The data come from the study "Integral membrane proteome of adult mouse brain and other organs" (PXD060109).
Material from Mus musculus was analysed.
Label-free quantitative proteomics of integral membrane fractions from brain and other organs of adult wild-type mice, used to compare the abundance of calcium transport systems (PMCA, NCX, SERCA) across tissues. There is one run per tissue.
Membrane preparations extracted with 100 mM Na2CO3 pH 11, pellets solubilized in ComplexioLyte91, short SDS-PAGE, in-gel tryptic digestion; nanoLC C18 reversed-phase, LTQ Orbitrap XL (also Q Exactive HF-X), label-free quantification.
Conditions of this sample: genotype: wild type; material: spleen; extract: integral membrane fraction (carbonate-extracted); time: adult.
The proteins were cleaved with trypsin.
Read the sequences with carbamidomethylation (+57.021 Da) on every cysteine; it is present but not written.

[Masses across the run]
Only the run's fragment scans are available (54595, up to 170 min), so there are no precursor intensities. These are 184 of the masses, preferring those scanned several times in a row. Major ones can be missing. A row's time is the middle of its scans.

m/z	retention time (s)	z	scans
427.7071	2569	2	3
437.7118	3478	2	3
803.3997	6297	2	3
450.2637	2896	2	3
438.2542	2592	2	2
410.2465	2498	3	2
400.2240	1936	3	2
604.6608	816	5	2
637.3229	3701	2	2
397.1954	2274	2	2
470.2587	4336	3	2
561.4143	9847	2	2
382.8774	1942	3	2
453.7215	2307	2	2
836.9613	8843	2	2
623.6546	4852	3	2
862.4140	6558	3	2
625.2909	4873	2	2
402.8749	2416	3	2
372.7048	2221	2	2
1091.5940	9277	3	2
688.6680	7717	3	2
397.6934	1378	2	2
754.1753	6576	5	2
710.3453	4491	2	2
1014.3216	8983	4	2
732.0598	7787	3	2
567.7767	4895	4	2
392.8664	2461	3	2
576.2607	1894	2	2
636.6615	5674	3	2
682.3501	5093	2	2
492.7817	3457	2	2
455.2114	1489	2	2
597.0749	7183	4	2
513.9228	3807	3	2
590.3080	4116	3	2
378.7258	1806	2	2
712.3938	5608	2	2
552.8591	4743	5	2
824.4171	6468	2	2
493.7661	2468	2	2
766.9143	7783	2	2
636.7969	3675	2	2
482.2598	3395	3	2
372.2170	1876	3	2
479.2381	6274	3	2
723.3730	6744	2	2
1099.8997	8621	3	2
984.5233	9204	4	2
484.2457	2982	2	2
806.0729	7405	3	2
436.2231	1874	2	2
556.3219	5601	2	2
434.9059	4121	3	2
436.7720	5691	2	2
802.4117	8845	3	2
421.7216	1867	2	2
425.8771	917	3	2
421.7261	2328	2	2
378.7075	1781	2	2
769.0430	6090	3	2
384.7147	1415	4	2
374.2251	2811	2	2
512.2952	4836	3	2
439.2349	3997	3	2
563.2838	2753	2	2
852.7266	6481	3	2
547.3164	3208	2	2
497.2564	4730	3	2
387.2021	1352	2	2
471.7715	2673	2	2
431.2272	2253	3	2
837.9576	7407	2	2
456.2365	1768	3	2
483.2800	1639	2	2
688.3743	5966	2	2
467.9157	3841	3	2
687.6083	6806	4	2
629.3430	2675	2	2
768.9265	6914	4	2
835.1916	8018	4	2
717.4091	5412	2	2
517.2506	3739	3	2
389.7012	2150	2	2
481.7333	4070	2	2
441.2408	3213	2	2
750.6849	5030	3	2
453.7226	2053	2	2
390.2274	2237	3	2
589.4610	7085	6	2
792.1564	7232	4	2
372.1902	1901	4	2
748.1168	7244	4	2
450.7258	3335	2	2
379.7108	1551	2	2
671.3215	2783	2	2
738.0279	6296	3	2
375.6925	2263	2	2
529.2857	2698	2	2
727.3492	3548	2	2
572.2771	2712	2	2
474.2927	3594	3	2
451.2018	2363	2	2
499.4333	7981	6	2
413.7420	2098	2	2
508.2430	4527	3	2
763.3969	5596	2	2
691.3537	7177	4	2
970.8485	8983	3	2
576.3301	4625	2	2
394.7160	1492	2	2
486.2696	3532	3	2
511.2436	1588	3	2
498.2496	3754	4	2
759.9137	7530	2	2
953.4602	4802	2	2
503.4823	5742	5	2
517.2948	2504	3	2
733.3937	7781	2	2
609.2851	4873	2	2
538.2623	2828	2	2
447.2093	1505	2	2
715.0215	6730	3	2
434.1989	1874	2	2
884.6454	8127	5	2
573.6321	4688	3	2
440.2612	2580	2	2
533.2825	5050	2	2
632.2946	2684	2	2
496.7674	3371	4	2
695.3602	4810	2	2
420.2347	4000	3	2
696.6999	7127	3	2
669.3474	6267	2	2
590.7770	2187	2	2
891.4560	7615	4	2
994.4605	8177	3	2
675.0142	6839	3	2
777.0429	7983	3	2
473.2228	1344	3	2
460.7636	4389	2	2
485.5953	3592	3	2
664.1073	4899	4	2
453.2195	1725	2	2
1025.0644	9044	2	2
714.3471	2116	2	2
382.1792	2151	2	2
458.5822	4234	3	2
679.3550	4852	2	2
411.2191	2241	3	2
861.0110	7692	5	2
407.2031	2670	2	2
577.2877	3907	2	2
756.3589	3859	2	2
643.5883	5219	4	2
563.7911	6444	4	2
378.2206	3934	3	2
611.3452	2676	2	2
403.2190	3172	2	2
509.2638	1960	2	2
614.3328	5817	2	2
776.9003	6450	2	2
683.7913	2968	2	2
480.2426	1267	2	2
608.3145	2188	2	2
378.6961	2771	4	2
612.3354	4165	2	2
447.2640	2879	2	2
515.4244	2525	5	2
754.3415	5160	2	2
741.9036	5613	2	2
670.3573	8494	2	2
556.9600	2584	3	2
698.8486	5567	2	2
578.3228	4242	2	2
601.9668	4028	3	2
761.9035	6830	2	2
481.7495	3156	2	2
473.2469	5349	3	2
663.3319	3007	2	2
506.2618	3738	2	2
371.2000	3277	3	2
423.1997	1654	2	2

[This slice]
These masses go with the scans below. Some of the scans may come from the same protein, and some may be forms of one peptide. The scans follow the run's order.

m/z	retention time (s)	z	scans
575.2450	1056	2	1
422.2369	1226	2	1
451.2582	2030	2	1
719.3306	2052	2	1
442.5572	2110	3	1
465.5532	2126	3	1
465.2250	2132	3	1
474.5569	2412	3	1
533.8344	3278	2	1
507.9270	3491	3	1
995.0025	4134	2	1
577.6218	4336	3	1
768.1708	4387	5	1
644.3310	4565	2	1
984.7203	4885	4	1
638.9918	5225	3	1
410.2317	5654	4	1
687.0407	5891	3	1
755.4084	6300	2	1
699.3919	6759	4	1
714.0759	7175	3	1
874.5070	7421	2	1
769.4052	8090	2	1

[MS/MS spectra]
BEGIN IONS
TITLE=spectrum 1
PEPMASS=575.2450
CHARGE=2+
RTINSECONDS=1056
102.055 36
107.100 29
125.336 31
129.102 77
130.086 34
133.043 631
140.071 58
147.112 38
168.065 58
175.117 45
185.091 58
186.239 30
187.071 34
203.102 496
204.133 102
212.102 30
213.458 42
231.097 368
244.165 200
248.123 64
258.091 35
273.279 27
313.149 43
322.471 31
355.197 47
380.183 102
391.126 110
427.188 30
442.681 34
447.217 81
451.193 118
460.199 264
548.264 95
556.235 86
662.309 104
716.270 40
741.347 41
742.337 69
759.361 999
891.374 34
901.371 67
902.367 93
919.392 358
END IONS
Peak identities: 102.055 imm E, 129.102 y1-H2O, 130.086 y1-NH3, 133.043 imm C(cam), 147.112 y1, 187.071 internal EG, 203.102 a2, 204.133 y2, 212.102 internal PN, 231.097 b2, 258.091 internal CP, 313.149 internal PNT, 380.183 y7^2+, 391.126 b3, 427.188 internal PNTN, 447.217 y4, 451.193 y8-H2O^2+, 460.199 y8^2+, 548.264 y5, 556.235 internal PNTNE, 662.309 y6, 741.347 y7-H2O, 742.337 y7-NH3, 759.361 y7, 901.371 y8-H2O, 902.367 y8-NH3, 919.392 y8
Candidate peptides:
1. TECPNTNEGK (prob. 99%)

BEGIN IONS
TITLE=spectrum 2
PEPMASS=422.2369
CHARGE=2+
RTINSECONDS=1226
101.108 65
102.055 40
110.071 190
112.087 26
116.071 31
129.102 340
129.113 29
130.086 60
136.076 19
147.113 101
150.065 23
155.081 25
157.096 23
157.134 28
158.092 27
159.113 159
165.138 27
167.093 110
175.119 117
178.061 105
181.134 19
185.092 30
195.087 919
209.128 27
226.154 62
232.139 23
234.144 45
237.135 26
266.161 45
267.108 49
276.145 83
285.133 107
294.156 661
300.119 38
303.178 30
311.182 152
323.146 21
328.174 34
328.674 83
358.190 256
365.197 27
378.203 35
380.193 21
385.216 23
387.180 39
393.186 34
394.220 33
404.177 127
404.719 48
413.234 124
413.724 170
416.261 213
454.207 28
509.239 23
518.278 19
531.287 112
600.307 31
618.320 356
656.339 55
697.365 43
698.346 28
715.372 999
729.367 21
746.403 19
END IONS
Peak identities: 101.108 a1, 112.087 imm R-NH3, 129.113 imm R, 158.092 y1-NH3, 175.119 y1, 209.128 b2-NH3, 226.154 b2, 232.139 y2, 300.119 internal PSD, 303.178 y3, 358.190 y7^2+, 413.234 prec-H2O^2+, 413.724 prec-NH3^2+, 416.261 y4, 531.287 y5, 600.307 y6-H2O, 618.320 y6, 697.365 y7-H2O, 698.346 y7-NH3, 715.372 y7
Candidate peptides:
1. KPSDLAGR (prob. 99%)

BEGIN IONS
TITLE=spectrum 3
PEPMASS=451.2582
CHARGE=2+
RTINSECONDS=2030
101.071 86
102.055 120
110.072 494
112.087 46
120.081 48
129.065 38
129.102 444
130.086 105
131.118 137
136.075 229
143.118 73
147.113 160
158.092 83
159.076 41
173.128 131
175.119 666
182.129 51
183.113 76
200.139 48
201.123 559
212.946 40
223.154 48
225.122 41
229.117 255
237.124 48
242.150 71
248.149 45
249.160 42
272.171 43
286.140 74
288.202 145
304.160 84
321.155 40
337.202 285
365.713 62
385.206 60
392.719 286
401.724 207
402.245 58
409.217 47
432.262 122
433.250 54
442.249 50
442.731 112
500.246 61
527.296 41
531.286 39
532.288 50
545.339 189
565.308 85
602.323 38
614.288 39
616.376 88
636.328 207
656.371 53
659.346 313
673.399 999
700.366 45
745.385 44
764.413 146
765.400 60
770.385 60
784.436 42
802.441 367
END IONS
Peak identities: 101.071 internal GA-CO, 102.055 imm E, 112.087 imm R-NH3, 129.065 internal GA, 158.092 y1-NH3, 175.119 y1, 201.123 a2, 229.117 b2, 242.150 internal GAL, 286.140 b3, 304.160 y2, 337.202 y6^2+, 392.719 y7-H2O^2+, 401.724 y7^2+, 442.249 prec-H2O^2+, 545.339 y4, 616.376 y5, 656.371 y6-NH3, 673.399 y6, 784.436 y7-H2O, 802.441 y7
Candidate peptides:
1. VEGALKER (prob. 99%)

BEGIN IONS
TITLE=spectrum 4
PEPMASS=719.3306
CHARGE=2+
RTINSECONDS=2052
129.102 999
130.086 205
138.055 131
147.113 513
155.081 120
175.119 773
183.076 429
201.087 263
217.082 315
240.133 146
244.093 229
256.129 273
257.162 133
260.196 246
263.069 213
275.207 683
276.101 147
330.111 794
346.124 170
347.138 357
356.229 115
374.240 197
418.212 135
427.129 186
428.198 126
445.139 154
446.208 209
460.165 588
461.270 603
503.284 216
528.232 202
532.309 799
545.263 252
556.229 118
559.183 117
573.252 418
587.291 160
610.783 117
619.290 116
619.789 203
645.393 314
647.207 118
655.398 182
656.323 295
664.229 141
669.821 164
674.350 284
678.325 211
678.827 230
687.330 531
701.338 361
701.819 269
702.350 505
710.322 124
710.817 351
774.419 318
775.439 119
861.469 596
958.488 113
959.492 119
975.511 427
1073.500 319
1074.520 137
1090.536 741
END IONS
Peak identities: 129.102 y1-H2O, 130.086 y1-NH3, 147.113 y1, 183.076 b2-H2O, 201.087 b2, 217.082 internal SE, 263.069 internal M[+15.9949]D, 275.207 y2, 330.111 b3-H2O, 445.139 b4-H2O, 461.270 y4, 532.309 y5, 559.183 b5-H2O, 587.291 y11-CH4SO^2+, 610.783 y11-NH3^2+, 619.290 y11^2+, 645.393 y6, 664.229 b6, 687.330 prec-CH4SO^2+, 710.322 prec-H2O^2+, 710.817 prec-NH3^2+, 861.469 y8, 958.488 y9-NH3, 959.492 y9-NH3 isotope, 975.511 y9, 1090.536 y10
Candidate peptides:
1. [+27.9949]-TAM[+15.9949]DNSEIAGEKK (prob. 65%)
2. T[+27.9949]AM[+15.9949]DNSEIAGEKK (prob. 20%)
The fragments leave the site open.

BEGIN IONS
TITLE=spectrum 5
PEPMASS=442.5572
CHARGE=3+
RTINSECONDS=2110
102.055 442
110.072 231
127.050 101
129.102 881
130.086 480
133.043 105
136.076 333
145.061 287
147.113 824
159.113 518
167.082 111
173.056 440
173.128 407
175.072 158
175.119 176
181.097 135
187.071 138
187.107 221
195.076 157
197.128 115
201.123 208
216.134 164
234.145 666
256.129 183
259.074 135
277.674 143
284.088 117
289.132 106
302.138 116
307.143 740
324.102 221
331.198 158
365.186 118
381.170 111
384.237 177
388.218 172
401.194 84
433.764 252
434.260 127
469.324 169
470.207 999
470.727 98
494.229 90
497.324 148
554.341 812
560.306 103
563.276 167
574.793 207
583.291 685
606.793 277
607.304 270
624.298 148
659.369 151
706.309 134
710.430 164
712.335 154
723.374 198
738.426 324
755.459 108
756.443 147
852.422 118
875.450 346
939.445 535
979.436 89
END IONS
Peak identities: 102.055 imm E, 129.102 y1-H2O, 130.086 y1-NH3, 147.113 y1, 173.128 a2, 201.123 b2, 216.134 y2-H2O, 234.145 y2, 560.306 y5-CH4SO, 563.276 y10^2+, 574.793 y11-CH4SO^2+, 606.793 y11^2+, 624.298 y5, 659.369 y6-CH4SO, 723.374 y6, 875.450 y8-CH4SO, 939.445 y8
Candidate peptides:
1. ISSVSEVM[+15.9949]KDSK (prob. 99%)
Probable co-eluting peptide: RLNIGPSK (2+, m/z 442.77): 331.198 y3, 384.237 b3, 388.218 y4, 554.341 b5, 738.426 b7

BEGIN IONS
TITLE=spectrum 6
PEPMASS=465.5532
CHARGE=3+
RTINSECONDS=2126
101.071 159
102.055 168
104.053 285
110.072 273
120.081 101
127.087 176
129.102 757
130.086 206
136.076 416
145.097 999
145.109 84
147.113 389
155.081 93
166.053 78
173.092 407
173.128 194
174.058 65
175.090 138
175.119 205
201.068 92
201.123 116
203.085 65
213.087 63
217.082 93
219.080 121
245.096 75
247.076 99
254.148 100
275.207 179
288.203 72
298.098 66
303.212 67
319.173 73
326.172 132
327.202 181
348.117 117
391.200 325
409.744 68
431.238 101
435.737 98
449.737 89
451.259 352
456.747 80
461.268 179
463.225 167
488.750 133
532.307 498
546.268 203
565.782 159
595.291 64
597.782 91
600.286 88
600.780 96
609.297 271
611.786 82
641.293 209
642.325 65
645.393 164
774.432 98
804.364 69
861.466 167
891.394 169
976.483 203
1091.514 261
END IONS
Peak identities: 102.055 imm E, 104.053 imm M, 129.102 y1-H2O, 130.086 y1-NH3, 145.097 a2, 147.113 y1, 155.081 b2-H2O, 173.092 b2, 175.090 internal AM-CO, 203.085 internal AM, 217.082 internal SE, 219.080 internal MD-CO, 247.076 internal MD, 275.207 y2, 431.238 y8^2+, 461.268 y4, 488.750 y9^2+, 532.307 y5, 546.268 y10^2+, 611.786 y11^2+, 645.393 y6, 774.432 y7, 861.466 y8, 976.483 y9, 1091.514 y10
Candidate peptides:
1. TAMDN[+0.9840]SEIAGEKK (prob. 99%)

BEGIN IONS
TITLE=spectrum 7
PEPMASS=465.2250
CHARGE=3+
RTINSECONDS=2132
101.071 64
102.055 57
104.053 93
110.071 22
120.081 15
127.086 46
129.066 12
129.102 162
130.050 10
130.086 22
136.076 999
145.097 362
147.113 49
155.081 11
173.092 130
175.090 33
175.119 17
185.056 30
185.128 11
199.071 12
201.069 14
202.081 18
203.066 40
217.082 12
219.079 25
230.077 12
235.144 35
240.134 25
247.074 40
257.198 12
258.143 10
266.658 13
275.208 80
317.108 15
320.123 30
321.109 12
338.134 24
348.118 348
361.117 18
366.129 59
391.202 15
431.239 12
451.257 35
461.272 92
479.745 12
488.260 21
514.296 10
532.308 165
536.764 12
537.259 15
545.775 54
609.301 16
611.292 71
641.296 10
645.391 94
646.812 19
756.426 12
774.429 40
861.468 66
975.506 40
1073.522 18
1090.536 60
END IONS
Compared with scan 6, the neutral mass is about 0.98 Da lighter. Recurring here: that scan's y1, y2, y4, y5, y6, y7, y8 and y8^2+. Shifted by that mass, divided by the ion's charge: that scan's y9 to 975.506, y9^2+ to 488.260, y10 to 1090.536, y10^2+ to 545.775, y11^2+ to 611.292.
Peak identities: 101.071 internal AG-CO, 102.055 imm E, 104.053 imm M, 129.066 internal AG, 129.102 y1-H2O, 130.086 y1-NH3, 145.097 a2, 147.113 y1, 155.081 b2-H2O, 173.092 b2, 185.128 internal IA, 199.071 internal SE-H2O, 202.081 internal NS, 217.082 internal SE, 219.079 internal MD-CO, 230.077 internal DN, 247.074 internal MD, 257.198 y2-H2O, 258.143 y5-NH3^2+, 266.658 y5^2+, 275.208 y2, 317.108 internal DNS, 361.117 internal MDN, 431.239 y8^2+, 461.272 y4, 479.745 y9-NH3^2+, 488.260 y9^2+, 514.296 y5-H2O, 532.308 y5, 536.764 y10-H2O^2+, 537.259 y10-NH3^2+, 545.775 y10^2+, 611.292 y11^2+, 645.391 y6, 646.812 y12^2+, 756.426 y7-H2O, 774.429 y7, 861.468 y8, 975.506 y9, 1090.536 y10
Candidate peptides:
1. TAMDNSEIAGEKK (prob. 99%)

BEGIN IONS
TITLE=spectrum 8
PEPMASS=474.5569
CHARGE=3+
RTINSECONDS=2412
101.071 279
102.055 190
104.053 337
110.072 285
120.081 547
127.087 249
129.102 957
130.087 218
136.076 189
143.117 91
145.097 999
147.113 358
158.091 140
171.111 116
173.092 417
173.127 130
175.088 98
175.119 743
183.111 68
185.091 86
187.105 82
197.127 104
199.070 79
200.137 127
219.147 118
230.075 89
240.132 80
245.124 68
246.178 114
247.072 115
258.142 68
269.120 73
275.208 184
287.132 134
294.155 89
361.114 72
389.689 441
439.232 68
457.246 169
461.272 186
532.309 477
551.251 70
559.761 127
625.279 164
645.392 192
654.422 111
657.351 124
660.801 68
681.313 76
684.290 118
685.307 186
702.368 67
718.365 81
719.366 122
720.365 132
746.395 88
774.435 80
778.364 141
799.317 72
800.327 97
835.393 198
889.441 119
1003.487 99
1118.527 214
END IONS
Against scan 7, the neutral mass is about 28.00 Da heavier. Recurring here: that scan's b2, y1, y2, y4, y5, y6 and y7. Shifted by that mass, divided by the ion's charge: that scan's y9 to 1003.487, y10 to 1118.527, y10^2+ to 559.761, y11^2+ to 625.279, y12^2+ to 660.801.
Peak identities: 102.055 imm E, 104.053 imm M, 129.102 y1-H2O, 130.087 y1-NH3, 145.097 a2, 147.113 y1, 173.092 b2, 258.142 y5-NH3^2+, 275.208 y2, 361.114 internal MDN, 461.272 y4, 532.309 y5, 551.251 y10-NH3^2+, 559.761 y10^2+, 625.279 y11^2+, 645.392 y6, 660.801 y12^2+, 774.435 y7, 1003.487 y9, 1118.527 y10
Candidate peptides:
1. TAMDNS[+27.9949]EIAGEKK (prob. 85%)

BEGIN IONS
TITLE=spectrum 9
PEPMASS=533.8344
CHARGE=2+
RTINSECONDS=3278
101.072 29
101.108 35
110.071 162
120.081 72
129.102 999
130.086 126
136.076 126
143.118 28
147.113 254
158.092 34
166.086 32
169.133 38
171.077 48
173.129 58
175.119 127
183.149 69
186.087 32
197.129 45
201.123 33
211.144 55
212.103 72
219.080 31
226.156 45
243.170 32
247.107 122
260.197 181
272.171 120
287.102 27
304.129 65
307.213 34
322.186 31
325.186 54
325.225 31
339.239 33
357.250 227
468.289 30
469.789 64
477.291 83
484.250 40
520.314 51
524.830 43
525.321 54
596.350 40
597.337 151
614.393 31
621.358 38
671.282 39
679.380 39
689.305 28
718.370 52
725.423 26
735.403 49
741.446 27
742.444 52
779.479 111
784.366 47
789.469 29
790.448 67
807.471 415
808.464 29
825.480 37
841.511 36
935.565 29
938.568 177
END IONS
Peak identities: 101.072 imm Q, 101.108 a1, 226.156 b2, 243.170 y2-NH3, 260.197 y2, 307.213 b3-H2O, 325.186 internal PVQ, 325.225 b3, 339.239 internal PLK, 468.289 b9^2+, 469.789 y9^2+, 524.830 prec-H2O^2+, 525.321 prec-NH3^2+, 597.337 b6, 614.393 y6, 725.423 y7-NH3, 742.444 y7, 779.479 a8, 789.469 b8-H2O, 790.448 b8-NH3, 807.471 b8, 841.511 y8, 935.565 b9, 938.568 y9
Candidate peptides:
1. KPVQSGPLKI (prob. 99%)

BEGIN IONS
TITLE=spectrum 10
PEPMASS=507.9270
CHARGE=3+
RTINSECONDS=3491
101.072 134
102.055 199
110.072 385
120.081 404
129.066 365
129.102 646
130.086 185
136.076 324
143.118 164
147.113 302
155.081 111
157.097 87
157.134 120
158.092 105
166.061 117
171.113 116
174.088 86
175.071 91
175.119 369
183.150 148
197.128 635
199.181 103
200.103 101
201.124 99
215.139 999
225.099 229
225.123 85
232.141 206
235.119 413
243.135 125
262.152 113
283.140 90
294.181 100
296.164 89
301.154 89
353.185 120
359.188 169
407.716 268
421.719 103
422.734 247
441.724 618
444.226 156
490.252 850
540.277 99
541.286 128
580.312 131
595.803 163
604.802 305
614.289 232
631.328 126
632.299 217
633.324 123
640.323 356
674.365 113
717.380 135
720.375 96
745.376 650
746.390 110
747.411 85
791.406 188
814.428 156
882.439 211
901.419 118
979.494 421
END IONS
Peak identities: 101.072 internal AG-CO, 102.055 a1, 110.072 imm H, 129.066 internal AG, 158.092 y1-NH3, 175.119 y1, 200.103 internal AGA, 215.139 a2, 225.123 b2-H2O, 232.141 y2, 235.119 internal PH, 243.135 b2, 296.164 b3-H2O, 353.185 b4-H2O, 441.724 y8^2+, 490.252 y9^2+, 595.803 y12-H2O^2+, 604.802 y12^2+, 614.289 y6-H2O, 631.328 y13-H2O^2+, 632.299 y6, 640.323 b7, 745.376 y7, 882.439 y8, 979.494 y9
Candidate peptides:
1. EIAGATPHIT[+27.9949]AAEGR (prob. 85%)

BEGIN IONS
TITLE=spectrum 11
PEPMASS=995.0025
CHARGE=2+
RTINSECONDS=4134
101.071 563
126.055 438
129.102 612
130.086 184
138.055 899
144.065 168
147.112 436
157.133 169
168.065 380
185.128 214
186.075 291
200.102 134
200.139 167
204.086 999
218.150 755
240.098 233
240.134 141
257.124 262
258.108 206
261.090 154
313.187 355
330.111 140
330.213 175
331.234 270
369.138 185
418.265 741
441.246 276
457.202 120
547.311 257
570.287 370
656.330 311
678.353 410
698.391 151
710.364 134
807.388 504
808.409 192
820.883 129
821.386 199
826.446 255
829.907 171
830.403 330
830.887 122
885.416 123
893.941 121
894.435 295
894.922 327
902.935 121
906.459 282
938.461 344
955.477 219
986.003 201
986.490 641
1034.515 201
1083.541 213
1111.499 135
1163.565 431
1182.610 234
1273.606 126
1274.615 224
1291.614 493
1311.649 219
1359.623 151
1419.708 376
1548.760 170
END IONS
Peak identities: 101.071 imm Q, 129.102 y1-H2O, 130.086 y1-NH3, 147.112 y1, 157.133 a2, 185.128 b2, 200.102 internal AQ, 200.139 y2-H2O, 218.150 y2, 240.098 internal QE-H2O, 257.124 internal QQ, 258.108 internal QE, 261.090 internal EM, 313.187 b3, 331.234 y3, 418.265 y4, 441.246 b4, 457.202 internal AQQE, 547.311 y5, 570.287 b5, 656.330 b11^2+, 678.353 y6, 698.391 b6, 710.364 y12^2+, 807.388 y7, 820.883 b14-H2O^2+, 821.386 b14-NH3^2+, 826.446 b7, 829.907 y14-H2O^2+, 830.403 y14-NH3^2+, 893.941 y15-H2O^2+, 894.435 y15-NH3^2+, 902.935 y15^2+, 906.459 y8, 938.461 y16^2+, 955.477 b8, 986.003 prec-H2O^2+, 986.490 prec-NH3^2+, 1034.515 y9, 1083.541 b9, 1163.565 y10, 1182.610 b10, 1273.606 y11-H2O, 1291.614 y11, 1311.649 b11, 1419.708 y12, 1548.760 y13
Candidate peptides:
1. LAQQEKQEQVEMESLAK (prob. 99%)

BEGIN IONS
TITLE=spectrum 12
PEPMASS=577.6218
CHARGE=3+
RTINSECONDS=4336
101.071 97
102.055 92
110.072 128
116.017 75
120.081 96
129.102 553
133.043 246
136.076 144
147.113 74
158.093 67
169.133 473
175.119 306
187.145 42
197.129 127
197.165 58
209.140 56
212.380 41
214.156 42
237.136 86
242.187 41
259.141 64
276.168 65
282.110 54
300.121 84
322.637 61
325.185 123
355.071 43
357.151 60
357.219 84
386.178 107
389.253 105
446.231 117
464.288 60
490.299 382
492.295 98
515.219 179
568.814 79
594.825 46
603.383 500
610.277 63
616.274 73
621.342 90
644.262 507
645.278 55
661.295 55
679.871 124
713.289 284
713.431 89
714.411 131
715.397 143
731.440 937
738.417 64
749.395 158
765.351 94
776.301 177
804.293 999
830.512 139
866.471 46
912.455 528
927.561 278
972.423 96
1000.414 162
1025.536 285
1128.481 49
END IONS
Peak identities: 101.071 imm Q, 102.055 imm E, 133.043 imm C(cam), 158.093 y1-NH3, 169.133 internal PV-CO, 175.119 y1, 197.129 internal PV, 237.136 y4-NH3^2+, 259.141 y2-NH3, 276.168 y2, 322.637 b5^2+, 325.185 internal PVQ, 357.219 y6-H2O^2+, 386.178 b3, 389.253 y3, 464.288 y8^2+, 490.299 y4, 515.219 b4, 603.383 y5, 644.262 b5, 713.431 y6-H2O, 714.411 y6-NH3, 731.440 y6, 776.301 a6, 804.293 b6, 830.512 y7, 927.561 y8, 972.423 a8, 1000.414 b8, 1128.481 b9
Candidate peptides:
1. RNDEECPVQLTITR (prob. 99%)
Probable co-eluting peptide: KLYQEFGIR (2+, m/z 577.32): 242.187 b2, 492.295 y4, 749.395 y6, 912.455 y7, 1025.536 y8

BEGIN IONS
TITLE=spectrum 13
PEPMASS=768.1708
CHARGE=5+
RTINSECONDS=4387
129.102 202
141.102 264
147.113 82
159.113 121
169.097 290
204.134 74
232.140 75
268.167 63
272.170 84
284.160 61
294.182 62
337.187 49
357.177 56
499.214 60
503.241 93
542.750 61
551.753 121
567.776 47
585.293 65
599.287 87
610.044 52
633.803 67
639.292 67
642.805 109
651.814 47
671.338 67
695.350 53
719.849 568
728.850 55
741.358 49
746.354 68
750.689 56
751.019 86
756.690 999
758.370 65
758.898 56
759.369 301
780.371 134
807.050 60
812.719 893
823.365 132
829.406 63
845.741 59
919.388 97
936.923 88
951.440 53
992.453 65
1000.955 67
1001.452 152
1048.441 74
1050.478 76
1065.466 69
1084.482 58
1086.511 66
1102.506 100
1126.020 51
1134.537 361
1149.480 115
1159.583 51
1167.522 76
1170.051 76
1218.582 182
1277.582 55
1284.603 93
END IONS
Compared with scan 1, this peptide measures about 2687.34 Da heavier. Shared peaks include that scan's y1, y2, y7 and y8.
Peak identities: 129.102 y1-H2O, 141.102 internal PA-CO, 147.113 y1, 169.097 internal PA, 204.134 y2, 268.167 internal VPA, 284.160 internal SVP, 337.187 internal PAPA, 357.177 internal TPAS, 499.214 internal PASAGD, 503.241 b5, 542.750 b12-H2O^2+, 551.753 b12^2+, 599.287 b13-H2O^2+, 639.292 y11^2+, 642.805 b14-H2O^2+, 651.814 b14^2+, 671.338 b7, 741.358 y7-H2O, 746.354 y13^2+, 756.690 y20^3+, 758.370 b8, 759.369 y7, 780.371 y21^3+, 812.719 y22^3+, 829.406 b9, 845.741 y23^3+, 919.388 y8, 936.923 y16^2+, 992.453 y17-NH3^2+, 1000.955 y17^2+, 1001.452 b11, 1048.441 y9, 1050.478 y18^2+, 1084.482 b12-H2O, 1102.506 b12, 1126.020 y20-NH3^2+, 1134.537 y20^2+, 1149.480 y10, 1170.051 y21^2+, 1218.582 y22^2+, 1277.582 y11, 1284.603 b14-H2O
Candidate peptides:
1. TKGDTPASAGDTLSVPAPAVQHEDTIKTECPNTNEGK (prob. 99%)

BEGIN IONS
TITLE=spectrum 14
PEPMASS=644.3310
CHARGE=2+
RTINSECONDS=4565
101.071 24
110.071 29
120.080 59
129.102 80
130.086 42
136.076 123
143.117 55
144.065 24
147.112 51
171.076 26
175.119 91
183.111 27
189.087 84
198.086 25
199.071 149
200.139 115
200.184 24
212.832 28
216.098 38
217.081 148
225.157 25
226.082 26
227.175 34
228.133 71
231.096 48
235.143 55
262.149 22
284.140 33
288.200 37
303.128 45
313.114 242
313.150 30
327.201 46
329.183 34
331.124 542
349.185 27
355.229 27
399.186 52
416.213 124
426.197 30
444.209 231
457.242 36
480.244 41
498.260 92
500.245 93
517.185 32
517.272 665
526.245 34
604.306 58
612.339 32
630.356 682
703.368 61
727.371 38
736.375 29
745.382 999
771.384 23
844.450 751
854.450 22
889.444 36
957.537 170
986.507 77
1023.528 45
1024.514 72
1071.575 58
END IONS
Peak identities: 175.119 y1, 189.087 a2, 198.086 internal TN-H2O, 199.071 b2-H2O, 200.139 internal NL-CO, 216.098 internal TN, 217.081 b2, 228.133 internal NL, 262.149 y2, 303.128 a3, 313.114 b3-H2O, 327.201 internal NLV, 329.183 internal TNL, 331.124 b3, 349.185 y3, 416.213 a4, 426.197 b4-H2O, 444.209 b4, 500.245 y5-NH3, 517.272 y5, 526.245 b5-NH3, 630.356 y6, 727.371 y7-H2O, 745.382 y7, 771.384 b7, 844.450 y8, 957.537 y9, 1071.575 y10
Candidate peptides:
1. DTNLVDIPASSR (prob. 99%)

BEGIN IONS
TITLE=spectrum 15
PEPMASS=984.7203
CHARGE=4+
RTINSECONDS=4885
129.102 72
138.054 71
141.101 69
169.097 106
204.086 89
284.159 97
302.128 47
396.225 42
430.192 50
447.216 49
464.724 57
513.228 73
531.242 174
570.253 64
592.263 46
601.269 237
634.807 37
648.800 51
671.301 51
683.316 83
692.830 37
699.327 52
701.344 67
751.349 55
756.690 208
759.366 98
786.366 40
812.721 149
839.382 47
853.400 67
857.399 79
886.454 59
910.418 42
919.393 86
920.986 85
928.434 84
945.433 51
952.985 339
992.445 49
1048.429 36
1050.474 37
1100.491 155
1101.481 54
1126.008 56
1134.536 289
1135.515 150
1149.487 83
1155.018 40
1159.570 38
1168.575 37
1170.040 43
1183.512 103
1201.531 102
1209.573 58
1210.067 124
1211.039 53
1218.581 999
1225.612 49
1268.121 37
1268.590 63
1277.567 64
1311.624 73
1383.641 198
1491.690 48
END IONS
Relative to scan 1, the neutral mass is about 2786.38 Da heavier. Recurring here: that scan's y4, y7 and y8.
Peak identities: 129.102 y1-H2O, 141.101 internal PA-CO, 169.097 internal PA, 284.159 internal SVP, 396.225 internal PAVQ, 430.192 b4, 447.216 y4, 464.724 b10^2+, 513.228 b5-H2O, 531.242 b5, 592.263 b13-H2O^2+, 601.269 b13^2+, 648.800 b14-H2O^2+, 699.327 b7, 756.690 y20^3+, 759.366 y7, 786.366 b8, 812.721 y22^3+, 839.382 b9-H2O, 857.399 b9, 910.418 b10-H2O, 919.393 y8, 928.434 b10, 992.445 y17-NH3^2+, 1048.429 y9, 1050.474 y18^2+, 1100.491 b12, 1126.008 y20-NH3^2+, 1134.536 y20^2+, 1149.487 y10, 1170.040 y21^2+, 1183.512 b13-H2O, 1201.531 b13, 1209.573 y22-H2O^2+, 1210.067 y22-NH3^2+, 1218.581 y22^2+, 1268.121 y23^2+, 1277.567 y11, 1311.624 y24^2+, 1383.641 b15-H2O, 1491.690 y13
Candidate peptides:
1. [+27.9949]-TKGDTPASAAGDTLSVPAPAVQHEDTIKTECPNTNEGK (prob. 70%)
2. T[+27.9949]KGDTPASAAGDTLSVPAPAVQHEDTIKTECPNTNEGK (prob. 10%)
The fragments leave the site open.

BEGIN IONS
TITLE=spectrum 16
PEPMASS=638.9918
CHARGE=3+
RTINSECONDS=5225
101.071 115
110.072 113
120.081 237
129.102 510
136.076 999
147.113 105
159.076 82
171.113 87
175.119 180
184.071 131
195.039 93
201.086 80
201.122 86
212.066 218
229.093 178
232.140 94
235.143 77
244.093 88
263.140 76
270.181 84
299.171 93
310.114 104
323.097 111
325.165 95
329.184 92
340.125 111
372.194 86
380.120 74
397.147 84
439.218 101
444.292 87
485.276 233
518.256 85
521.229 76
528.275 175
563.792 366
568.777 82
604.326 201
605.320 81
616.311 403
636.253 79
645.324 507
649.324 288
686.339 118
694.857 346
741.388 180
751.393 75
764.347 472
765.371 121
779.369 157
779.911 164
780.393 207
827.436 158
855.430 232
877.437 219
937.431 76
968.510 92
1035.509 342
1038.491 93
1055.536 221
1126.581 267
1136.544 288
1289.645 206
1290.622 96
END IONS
Peak identities: 101.071 imm Q, 110.072 imm H, 136.076 imm Y, 159.076 internal AS, 171.113 internal GI, 175.119 y1, 201.122 internal SL, 212.066 b2-NH3, 229.093 b2, 232.140 y2, 235.143 internal VY-CO, 263.140 internal VY, 270.181 internal GIV, 299.171 internal QGI, 340.125 b3-NH3, 397.147 b4-NH3, 444.292 y4, 528.275 y9^2+, 563.792 y10^2+, 604.326 y5, 645.324 y11^2+, 686.339 y12-NH3^2+, 694.857 y12^2+, 741.388 y6, 751.393 y13^2+, 779.911 y14^2+, 855.430 y7, 968.510 y8, 1055.536 y9, 1126.581 y10, 1289.645 y11
Candidate peptides:
1. NNQGIVYASLNHCVIGR (prob. 99%)
Probable co-eluting peptide: KGADIMYTGTLDCWRK (3+, m/z 638.98): 147.113 y1, 616.311 b6, 649.324 y4, 764.347 y5, 877.437 y6, 1035.509 y8, 1038.491 b10

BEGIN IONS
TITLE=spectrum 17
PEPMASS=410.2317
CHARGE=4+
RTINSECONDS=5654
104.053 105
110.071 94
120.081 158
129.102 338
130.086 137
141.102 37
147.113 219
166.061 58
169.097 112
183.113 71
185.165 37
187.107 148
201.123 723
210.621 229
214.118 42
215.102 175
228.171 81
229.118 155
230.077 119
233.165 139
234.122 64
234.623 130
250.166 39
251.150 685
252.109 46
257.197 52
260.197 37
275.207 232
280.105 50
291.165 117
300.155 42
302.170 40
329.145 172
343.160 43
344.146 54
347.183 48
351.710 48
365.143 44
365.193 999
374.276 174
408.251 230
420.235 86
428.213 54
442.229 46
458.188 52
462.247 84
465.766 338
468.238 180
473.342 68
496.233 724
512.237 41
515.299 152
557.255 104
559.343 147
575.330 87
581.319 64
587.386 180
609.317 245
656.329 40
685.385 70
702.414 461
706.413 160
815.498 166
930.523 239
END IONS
Peak identities: 104.053 imm M, 110.071 imm H, 129.102 y1-H2O, 130.086 y1-NH3, 147.113 y1, 187.107 internal VD-CO, 201.123 internal DL-CO, 214.118 internal NV, 215.102 internal VD, 228.171 internal VK, 229.118 internal DL, 230.077 internal DN, 251.150 b2, 252.109 internal HN, 257.197 y2-H2O, 275.207 y2, 329.145 internal DNV, 343.160 internal LDN, 344.146 internal DLD, 347.183 b3-H2O, 351.710 y6^2+, 365.193 b3, 374.276 y3, 408.251 y7^2+, 428.213 internal DNVV, 442.229 internal LDNV, 458.188 internal DLDN, 465.766 y8^2+, 468.238 a4, 473.342 y4, 496.233 b4, 515.299 y9^2+, 581.319 a5, 587.386 y5, 609.317 b5, 685.385 y6-NH3, 702.414 y6, 815.498 y7, 930.523 y8
Candidate peptides:
1. LHNMIVDLDNVVKK (prob. 99%)

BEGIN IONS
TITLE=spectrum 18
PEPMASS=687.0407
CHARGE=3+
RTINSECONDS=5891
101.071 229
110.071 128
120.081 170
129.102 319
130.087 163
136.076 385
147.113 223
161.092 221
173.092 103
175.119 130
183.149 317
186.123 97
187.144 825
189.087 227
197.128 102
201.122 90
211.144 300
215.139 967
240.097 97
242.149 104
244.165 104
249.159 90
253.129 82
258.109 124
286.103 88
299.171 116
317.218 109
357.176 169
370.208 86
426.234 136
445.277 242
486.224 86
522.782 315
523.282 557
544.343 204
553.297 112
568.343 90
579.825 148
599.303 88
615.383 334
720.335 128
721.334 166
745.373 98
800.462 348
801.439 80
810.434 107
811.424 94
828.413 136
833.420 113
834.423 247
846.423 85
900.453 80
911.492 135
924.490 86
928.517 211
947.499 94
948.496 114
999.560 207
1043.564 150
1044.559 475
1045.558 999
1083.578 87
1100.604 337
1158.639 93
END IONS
Peak identities: 101.071 imm Q, 129.102 y1-H2O, 130.087 y1-NH3, 147.113 y1, 161.092 a2, 189.087 b2, 242.149 internal AAV, 258.109 b3-H2O, 299.171 internal AVQ, 317.218 y3, 357.176 b4-H2O, 370.208 internal AAVQ, 445.277 y4, 486.224 b5-H2O, 544.343 y5, 599.303 b6-H2O, 615.383 y6, 745.373 b7, 800.462 y8, 828.413 b8-H2O, 846.423 b8, 911.492 y9-NH3, 928.517 y9, 999.560 y10, 1083.578 y11-NH3, 1100.604 y11
Candidate peptides:
1. TSSVT[+27.9949]LQTITAQNAAVQAVK (prob. 80%)
2. TSS[+27.9949]VTLQTITAQNAAVQAVK (prob. 10%)
The fragments leave the site open.

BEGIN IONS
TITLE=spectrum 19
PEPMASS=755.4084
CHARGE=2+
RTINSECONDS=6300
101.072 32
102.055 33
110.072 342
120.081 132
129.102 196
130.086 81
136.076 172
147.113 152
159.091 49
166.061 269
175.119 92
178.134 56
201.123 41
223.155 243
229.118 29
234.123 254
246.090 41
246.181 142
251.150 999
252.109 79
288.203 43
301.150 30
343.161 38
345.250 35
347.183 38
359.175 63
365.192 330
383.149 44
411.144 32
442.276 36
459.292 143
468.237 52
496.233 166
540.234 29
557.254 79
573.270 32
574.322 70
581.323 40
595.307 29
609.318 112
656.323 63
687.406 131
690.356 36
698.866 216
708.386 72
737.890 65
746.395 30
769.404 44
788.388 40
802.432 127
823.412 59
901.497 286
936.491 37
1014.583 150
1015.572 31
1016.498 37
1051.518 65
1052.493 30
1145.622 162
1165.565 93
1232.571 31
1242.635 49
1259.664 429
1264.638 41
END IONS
Compared with scan 17, this peptide measures about 128.10 Da lighter. Recurring here: scan 17's b2, b3, b4, b5 and y1. Shifted by that mass: scan 17's y3 to 246.181 (y2 here), y4 to 345.250 (y3 here), y5 to 459.292 (y4 here), y6 to 574.322 (y5 here), y7 to 687.406 (y6 here).
Peak identities: 110.072 imm H, 129.102 y1-H2O, 130.086 y1-NH3, 147.113 y1, 201.123 internal DL-CO, 223.155 a2, 229.118 internal DL, 246.090 internal NM, 246.181 y2, 251.150 b2, 252.109 internal HN, 343.161 internal LDN, 345.250 y3, 347.183 b3-H2O, 359.175 internal NMI, 365.192 b3, 383.149 internal HNM, 459.292 y4, 468.237 a4, 496.233 b4, 574.322 y5, 581.323 a5, 609.318 b5, 687.406 y6, 690.356 y12-NH3^2+, 698.866 y12^2+, 708.386 b6, 746.395 prec-H2O^2+, 802.432 y7, 823.412 b7, 901.497 y8, 936.491 b8, 1014.583 y9, 1051.518 b9, 1145.622 y10, 1165.565 b10, 1242.635 y11-NH3, 1259.664 y11, 1264.638 b11
Candidate peptides:
1. LHNMIVDLDNVVK (prob. 99%)

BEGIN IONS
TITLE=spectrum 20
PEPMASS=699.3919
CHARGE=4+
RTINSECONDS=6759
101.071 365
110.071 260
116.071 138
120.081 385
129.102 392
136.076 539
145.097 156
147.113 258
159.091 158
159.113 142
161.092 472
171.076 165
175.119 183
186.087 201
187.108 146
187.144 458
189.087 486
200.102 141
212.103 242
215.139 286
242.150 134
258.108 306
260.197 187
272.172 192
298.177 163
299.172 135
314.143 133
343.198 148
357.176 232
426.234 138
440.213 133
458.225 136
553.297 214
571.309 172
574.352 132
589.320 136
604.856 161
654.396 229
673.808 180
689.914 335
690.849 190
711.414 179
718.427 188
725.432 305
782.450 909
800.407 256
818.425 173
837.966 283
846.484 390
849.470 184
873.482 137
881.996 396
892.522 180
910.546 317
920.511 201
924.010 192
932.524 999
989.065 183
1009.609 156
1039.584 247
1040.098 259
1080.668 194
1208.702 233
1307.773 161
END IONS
Peak identities: 101.071 imm Q, 110.071 imm H, 129.102 y1-H2O, 147.113 y1, 159.113 internal SV-CO, 161.092 a2, 171.076 b2-H2O, 186.087 internal NA, 187.108 internal SV, 187.144 y3^2+, 189.087 b2, 200.102 internal AQ, 215.139 internal TL, 242.150 internal LQ, 258.108 b3-H2O, 260.197 y2, 299.172 internal AVQ, 314.143 internal AQN, 343.198 internal TLQ, 357.176 b4-H2O, 458.225 b5-H2O, 571.309 b6-H2O, 574.352 y5, 589.320 b6, 604.856 y11^2+, 654.396 y12^2+, 689.914 y13^2+, 711.414 y6, 725.432 y14^2+, 782.450 y7, 800.407 b8-H2O, 818.425 b8, 837.966 y16-NH3^2+, 846.484 y16^2+, 873.482 y17-NH3^2+, 881.996 y17^2+, 892.522 y8-H2O, 910.546 y8, 924.010 y18-NH3^2+, 932.524 y18^2+, 989.065 y19^2+, 1009.609 y9, 1039.584 y20^2+, 1080.668 y10, 1208.702 y11, 1307.773 y12
Candidate peptides:
1. TSSVTLQTITAQNAAVQAVKAHSNILK (prob. 99%)

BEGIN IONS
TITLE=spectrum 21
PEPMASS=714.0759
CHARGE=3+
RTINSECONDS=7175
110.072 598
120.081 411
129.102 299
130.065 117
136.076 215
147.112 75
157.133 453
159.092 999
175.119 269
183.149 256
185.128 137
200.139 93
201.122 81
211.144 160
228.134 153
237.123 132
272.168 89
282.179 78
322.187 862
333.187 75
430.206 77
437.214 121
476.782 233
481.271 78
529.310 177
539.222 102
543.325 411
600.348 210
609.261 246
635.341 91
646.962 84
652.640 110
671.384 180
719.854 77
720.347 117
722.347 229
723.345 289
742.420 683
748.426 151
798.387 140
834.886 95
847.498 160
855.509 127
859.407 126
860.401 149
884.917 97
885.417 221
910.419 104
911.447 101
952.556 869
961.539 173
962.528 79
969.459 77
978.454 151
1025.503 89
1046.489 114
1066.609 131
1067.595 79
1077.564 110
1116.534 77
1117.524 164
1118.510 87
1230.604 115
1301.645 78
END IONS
Peak identities: 136.076 imm Y, 175.119 y1, 237.123 a2, 272.168 y5^2+, 282.179 internal PIA, 333.187 y3, 476.782 y9^2+, 481.271 b8^2+, 543.325 y5, 635.341 b5, 671.384 y6, 742.420 y7, 748.426 b6, 847.498 b7, 855.509 y8, 952.556 y9, 961.539 b8, 1066.609 y10
Candidate peptides:
1. TYKELLVNLNPIAQPLASR (prob. 99%)
Probable co-eluting peptide: ALWTNDHALAWHLGDDFR (3+, m/z 713.35): 185.128 b2, 322.187 y2, 437.214 y3, 609.261 y5, 722.347 y6, 859.407 y7

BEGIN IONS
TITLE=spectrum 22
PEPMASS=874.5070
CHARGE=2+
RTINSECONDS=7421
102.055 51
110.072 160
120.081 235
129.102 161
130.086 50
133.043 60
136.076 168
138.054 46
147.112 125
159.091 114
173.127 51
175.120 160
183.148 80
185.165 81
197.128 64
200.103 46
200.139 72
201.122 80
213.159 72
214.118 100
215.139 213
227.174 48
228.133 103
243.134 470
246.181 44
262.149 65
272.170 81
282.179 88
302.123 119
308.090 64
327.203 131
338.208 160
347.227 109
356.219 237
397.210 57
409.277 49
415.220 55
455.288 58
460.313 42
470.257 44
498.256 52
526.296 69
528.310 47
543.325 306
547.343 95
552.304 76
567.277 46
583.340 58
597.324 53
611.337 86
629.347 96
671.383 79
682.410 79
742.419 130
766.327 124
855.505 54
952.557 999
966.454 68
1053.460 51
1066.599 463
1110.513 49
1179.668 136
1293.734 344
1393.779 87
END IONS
Against scan 21, this peptide measures about 392.21 Da lighter. Recurring here: scan 21's y1, y5, y6, y7, y8, y9 and y10. Moved by the same mass: scan 21's b5 to 243.134 (b2 here), b6 to 356.219 (b3 here), b7 to 455.288 (b4 here).
Peak identities: 102.055 a1, 175.120 y1, 185.165 internal LV-CO, 200.103 internal AQ, 200.139 internal NL-CO, 213.159 internal LV, 214.118 internal VN, 215.139 a2, 227.174 internal LL, 228.133 internal NL, 243.134 b2, 262.149 y2, 282.179 internal PIA, 327.203 internal LVN, 338.208 b3-H2O, 356.219 b3, 455.288 b4, 526.296 y5-NH3, 543.325 y5, 552.304 b5-NH3, 671.383 y6, 682.410 b6, 742.419 y7, 855.505 y8, 952.557 y9, 1066.599 y10, 1293.734 y12
Candidate peptides:
1. ELLVNLNPIAQPLASR (prob. 99%)

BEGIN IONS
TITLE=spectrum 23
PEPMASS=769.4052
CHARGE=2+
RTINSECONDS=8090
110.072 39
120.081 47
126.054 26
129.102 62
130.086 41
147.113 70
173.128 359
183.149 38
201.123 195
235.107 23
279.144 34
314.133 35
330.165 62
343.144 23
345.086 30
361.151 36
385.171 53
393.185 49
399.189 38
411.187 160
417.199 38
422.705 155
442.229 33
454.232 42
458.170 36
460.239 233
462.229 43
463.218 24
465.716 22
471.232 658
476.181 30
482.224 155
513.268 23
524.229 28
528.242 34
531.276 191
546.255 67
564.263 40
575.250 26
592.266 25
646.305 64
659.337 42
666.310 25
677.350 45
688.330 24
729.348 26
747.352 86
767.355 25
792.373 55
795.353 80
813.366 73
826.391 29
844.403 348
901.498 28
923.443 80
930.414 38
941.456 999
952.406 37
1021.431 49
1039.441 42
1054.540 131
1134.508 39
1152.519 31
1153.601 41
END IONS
Peak identities: 110.072 imm H, 129.102 y1-H2O, 130.086 y1-NH3, 147.113 y1, 279.144 b2, 393.185 b3, 417.199 b7-H2O^2+, 524.229 b4, 901.498 y8
Candidate peptides:
1. [+27.9949]-LHNMIVDLDNVVK (prob. 30%)

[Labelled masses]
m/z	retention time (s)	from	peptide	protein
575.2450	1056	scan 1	TECPNTNEGK	Immt
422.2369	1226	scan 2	KPSDLAGR	Btla
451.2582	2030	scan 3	VEGALKER	Immt
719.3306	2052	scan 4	[+27.9949]-TAM[+15.9949]DNSEIAGEKK (site uncertain)	Immt
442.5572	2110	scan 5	ISSVSEVM[+15.9949]KDSK	Immt
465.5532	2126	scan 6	TAMDN[+0.9840]SEIAGEKK	Immt
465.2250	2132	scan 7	TAMDNSEIAGEKK	Immt
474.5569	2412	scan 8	TAMDNS[+27.9949]EIAGEKK	Immt
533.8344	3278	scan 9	KPVQSGPLKI	Immt
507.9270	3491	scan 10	EIAGATPHIT[+27.9949]AAEGR	Immt
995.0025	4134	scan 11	LAQQEKQEQVEMESLAK	Immt
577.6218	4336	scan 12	RNDEECPVQLTITR	Btla
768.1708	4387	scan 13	TKGDTPASAGDTLSVPAPAVQHEDTIKTECPNTNEGK	a variant or close relative of Immt
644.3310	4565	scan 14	DTNLVDIPASSR	Btla
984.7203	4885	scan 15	[+27.9949]-TKGDTPASAAGDTLSVPAPAVQHEDTIKTECPNTNEGK (uncertain)	a variant or close relative of Immt, if the peptide is right
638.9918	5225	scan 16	NNQGIVYASLNHCVIGR	Btla
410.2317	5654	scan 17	LHNMIVDLDNVVKK	Immt
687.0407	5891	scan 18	TSSVT[+27.9949]LQTITAQNAAVQAVK (site uncertain)	Immt
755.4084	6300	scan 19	LHNMIVDLDNVVK	Immt
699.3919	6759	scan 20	TSSVTLQTITAQNAAVQAVKAHSNILK	Immt
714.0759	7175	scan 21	TYKELLVNLNPIAQPLASR	Nhp2
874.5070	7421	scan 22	ELLVNLNPIAQPLASR	Nhp2
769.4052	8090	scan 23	[+27.9949]-LHNMIVDLDNVVK (only a guess)	Immt, if the peptide is right

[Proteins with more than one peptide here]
- Scans 1, 3, 4, 5, 6, 7, 8, 9, 10, 11, 13, 17, 18, 19 and 20: 12 peptides of MICOS complex subunit Mic60 (Immt, Q8CAQ8) or of its close relatives. Scans 15 and 23 may belong here too.
- Scans 2, 12, 14 and 16: 4 peptides of B- and T-lymphocyte attenuator (Btla, Q7TSA3). These scans cover residues 35-48, 213-232 and 268-284 of its 306 residues.
- Scans 21 and 22: 2 peptides of H/ACA ribonucleoprotein complex subunit 2 (Nhp2, Q9CRB2). These scans cover residues 23-41 of its 153 residues.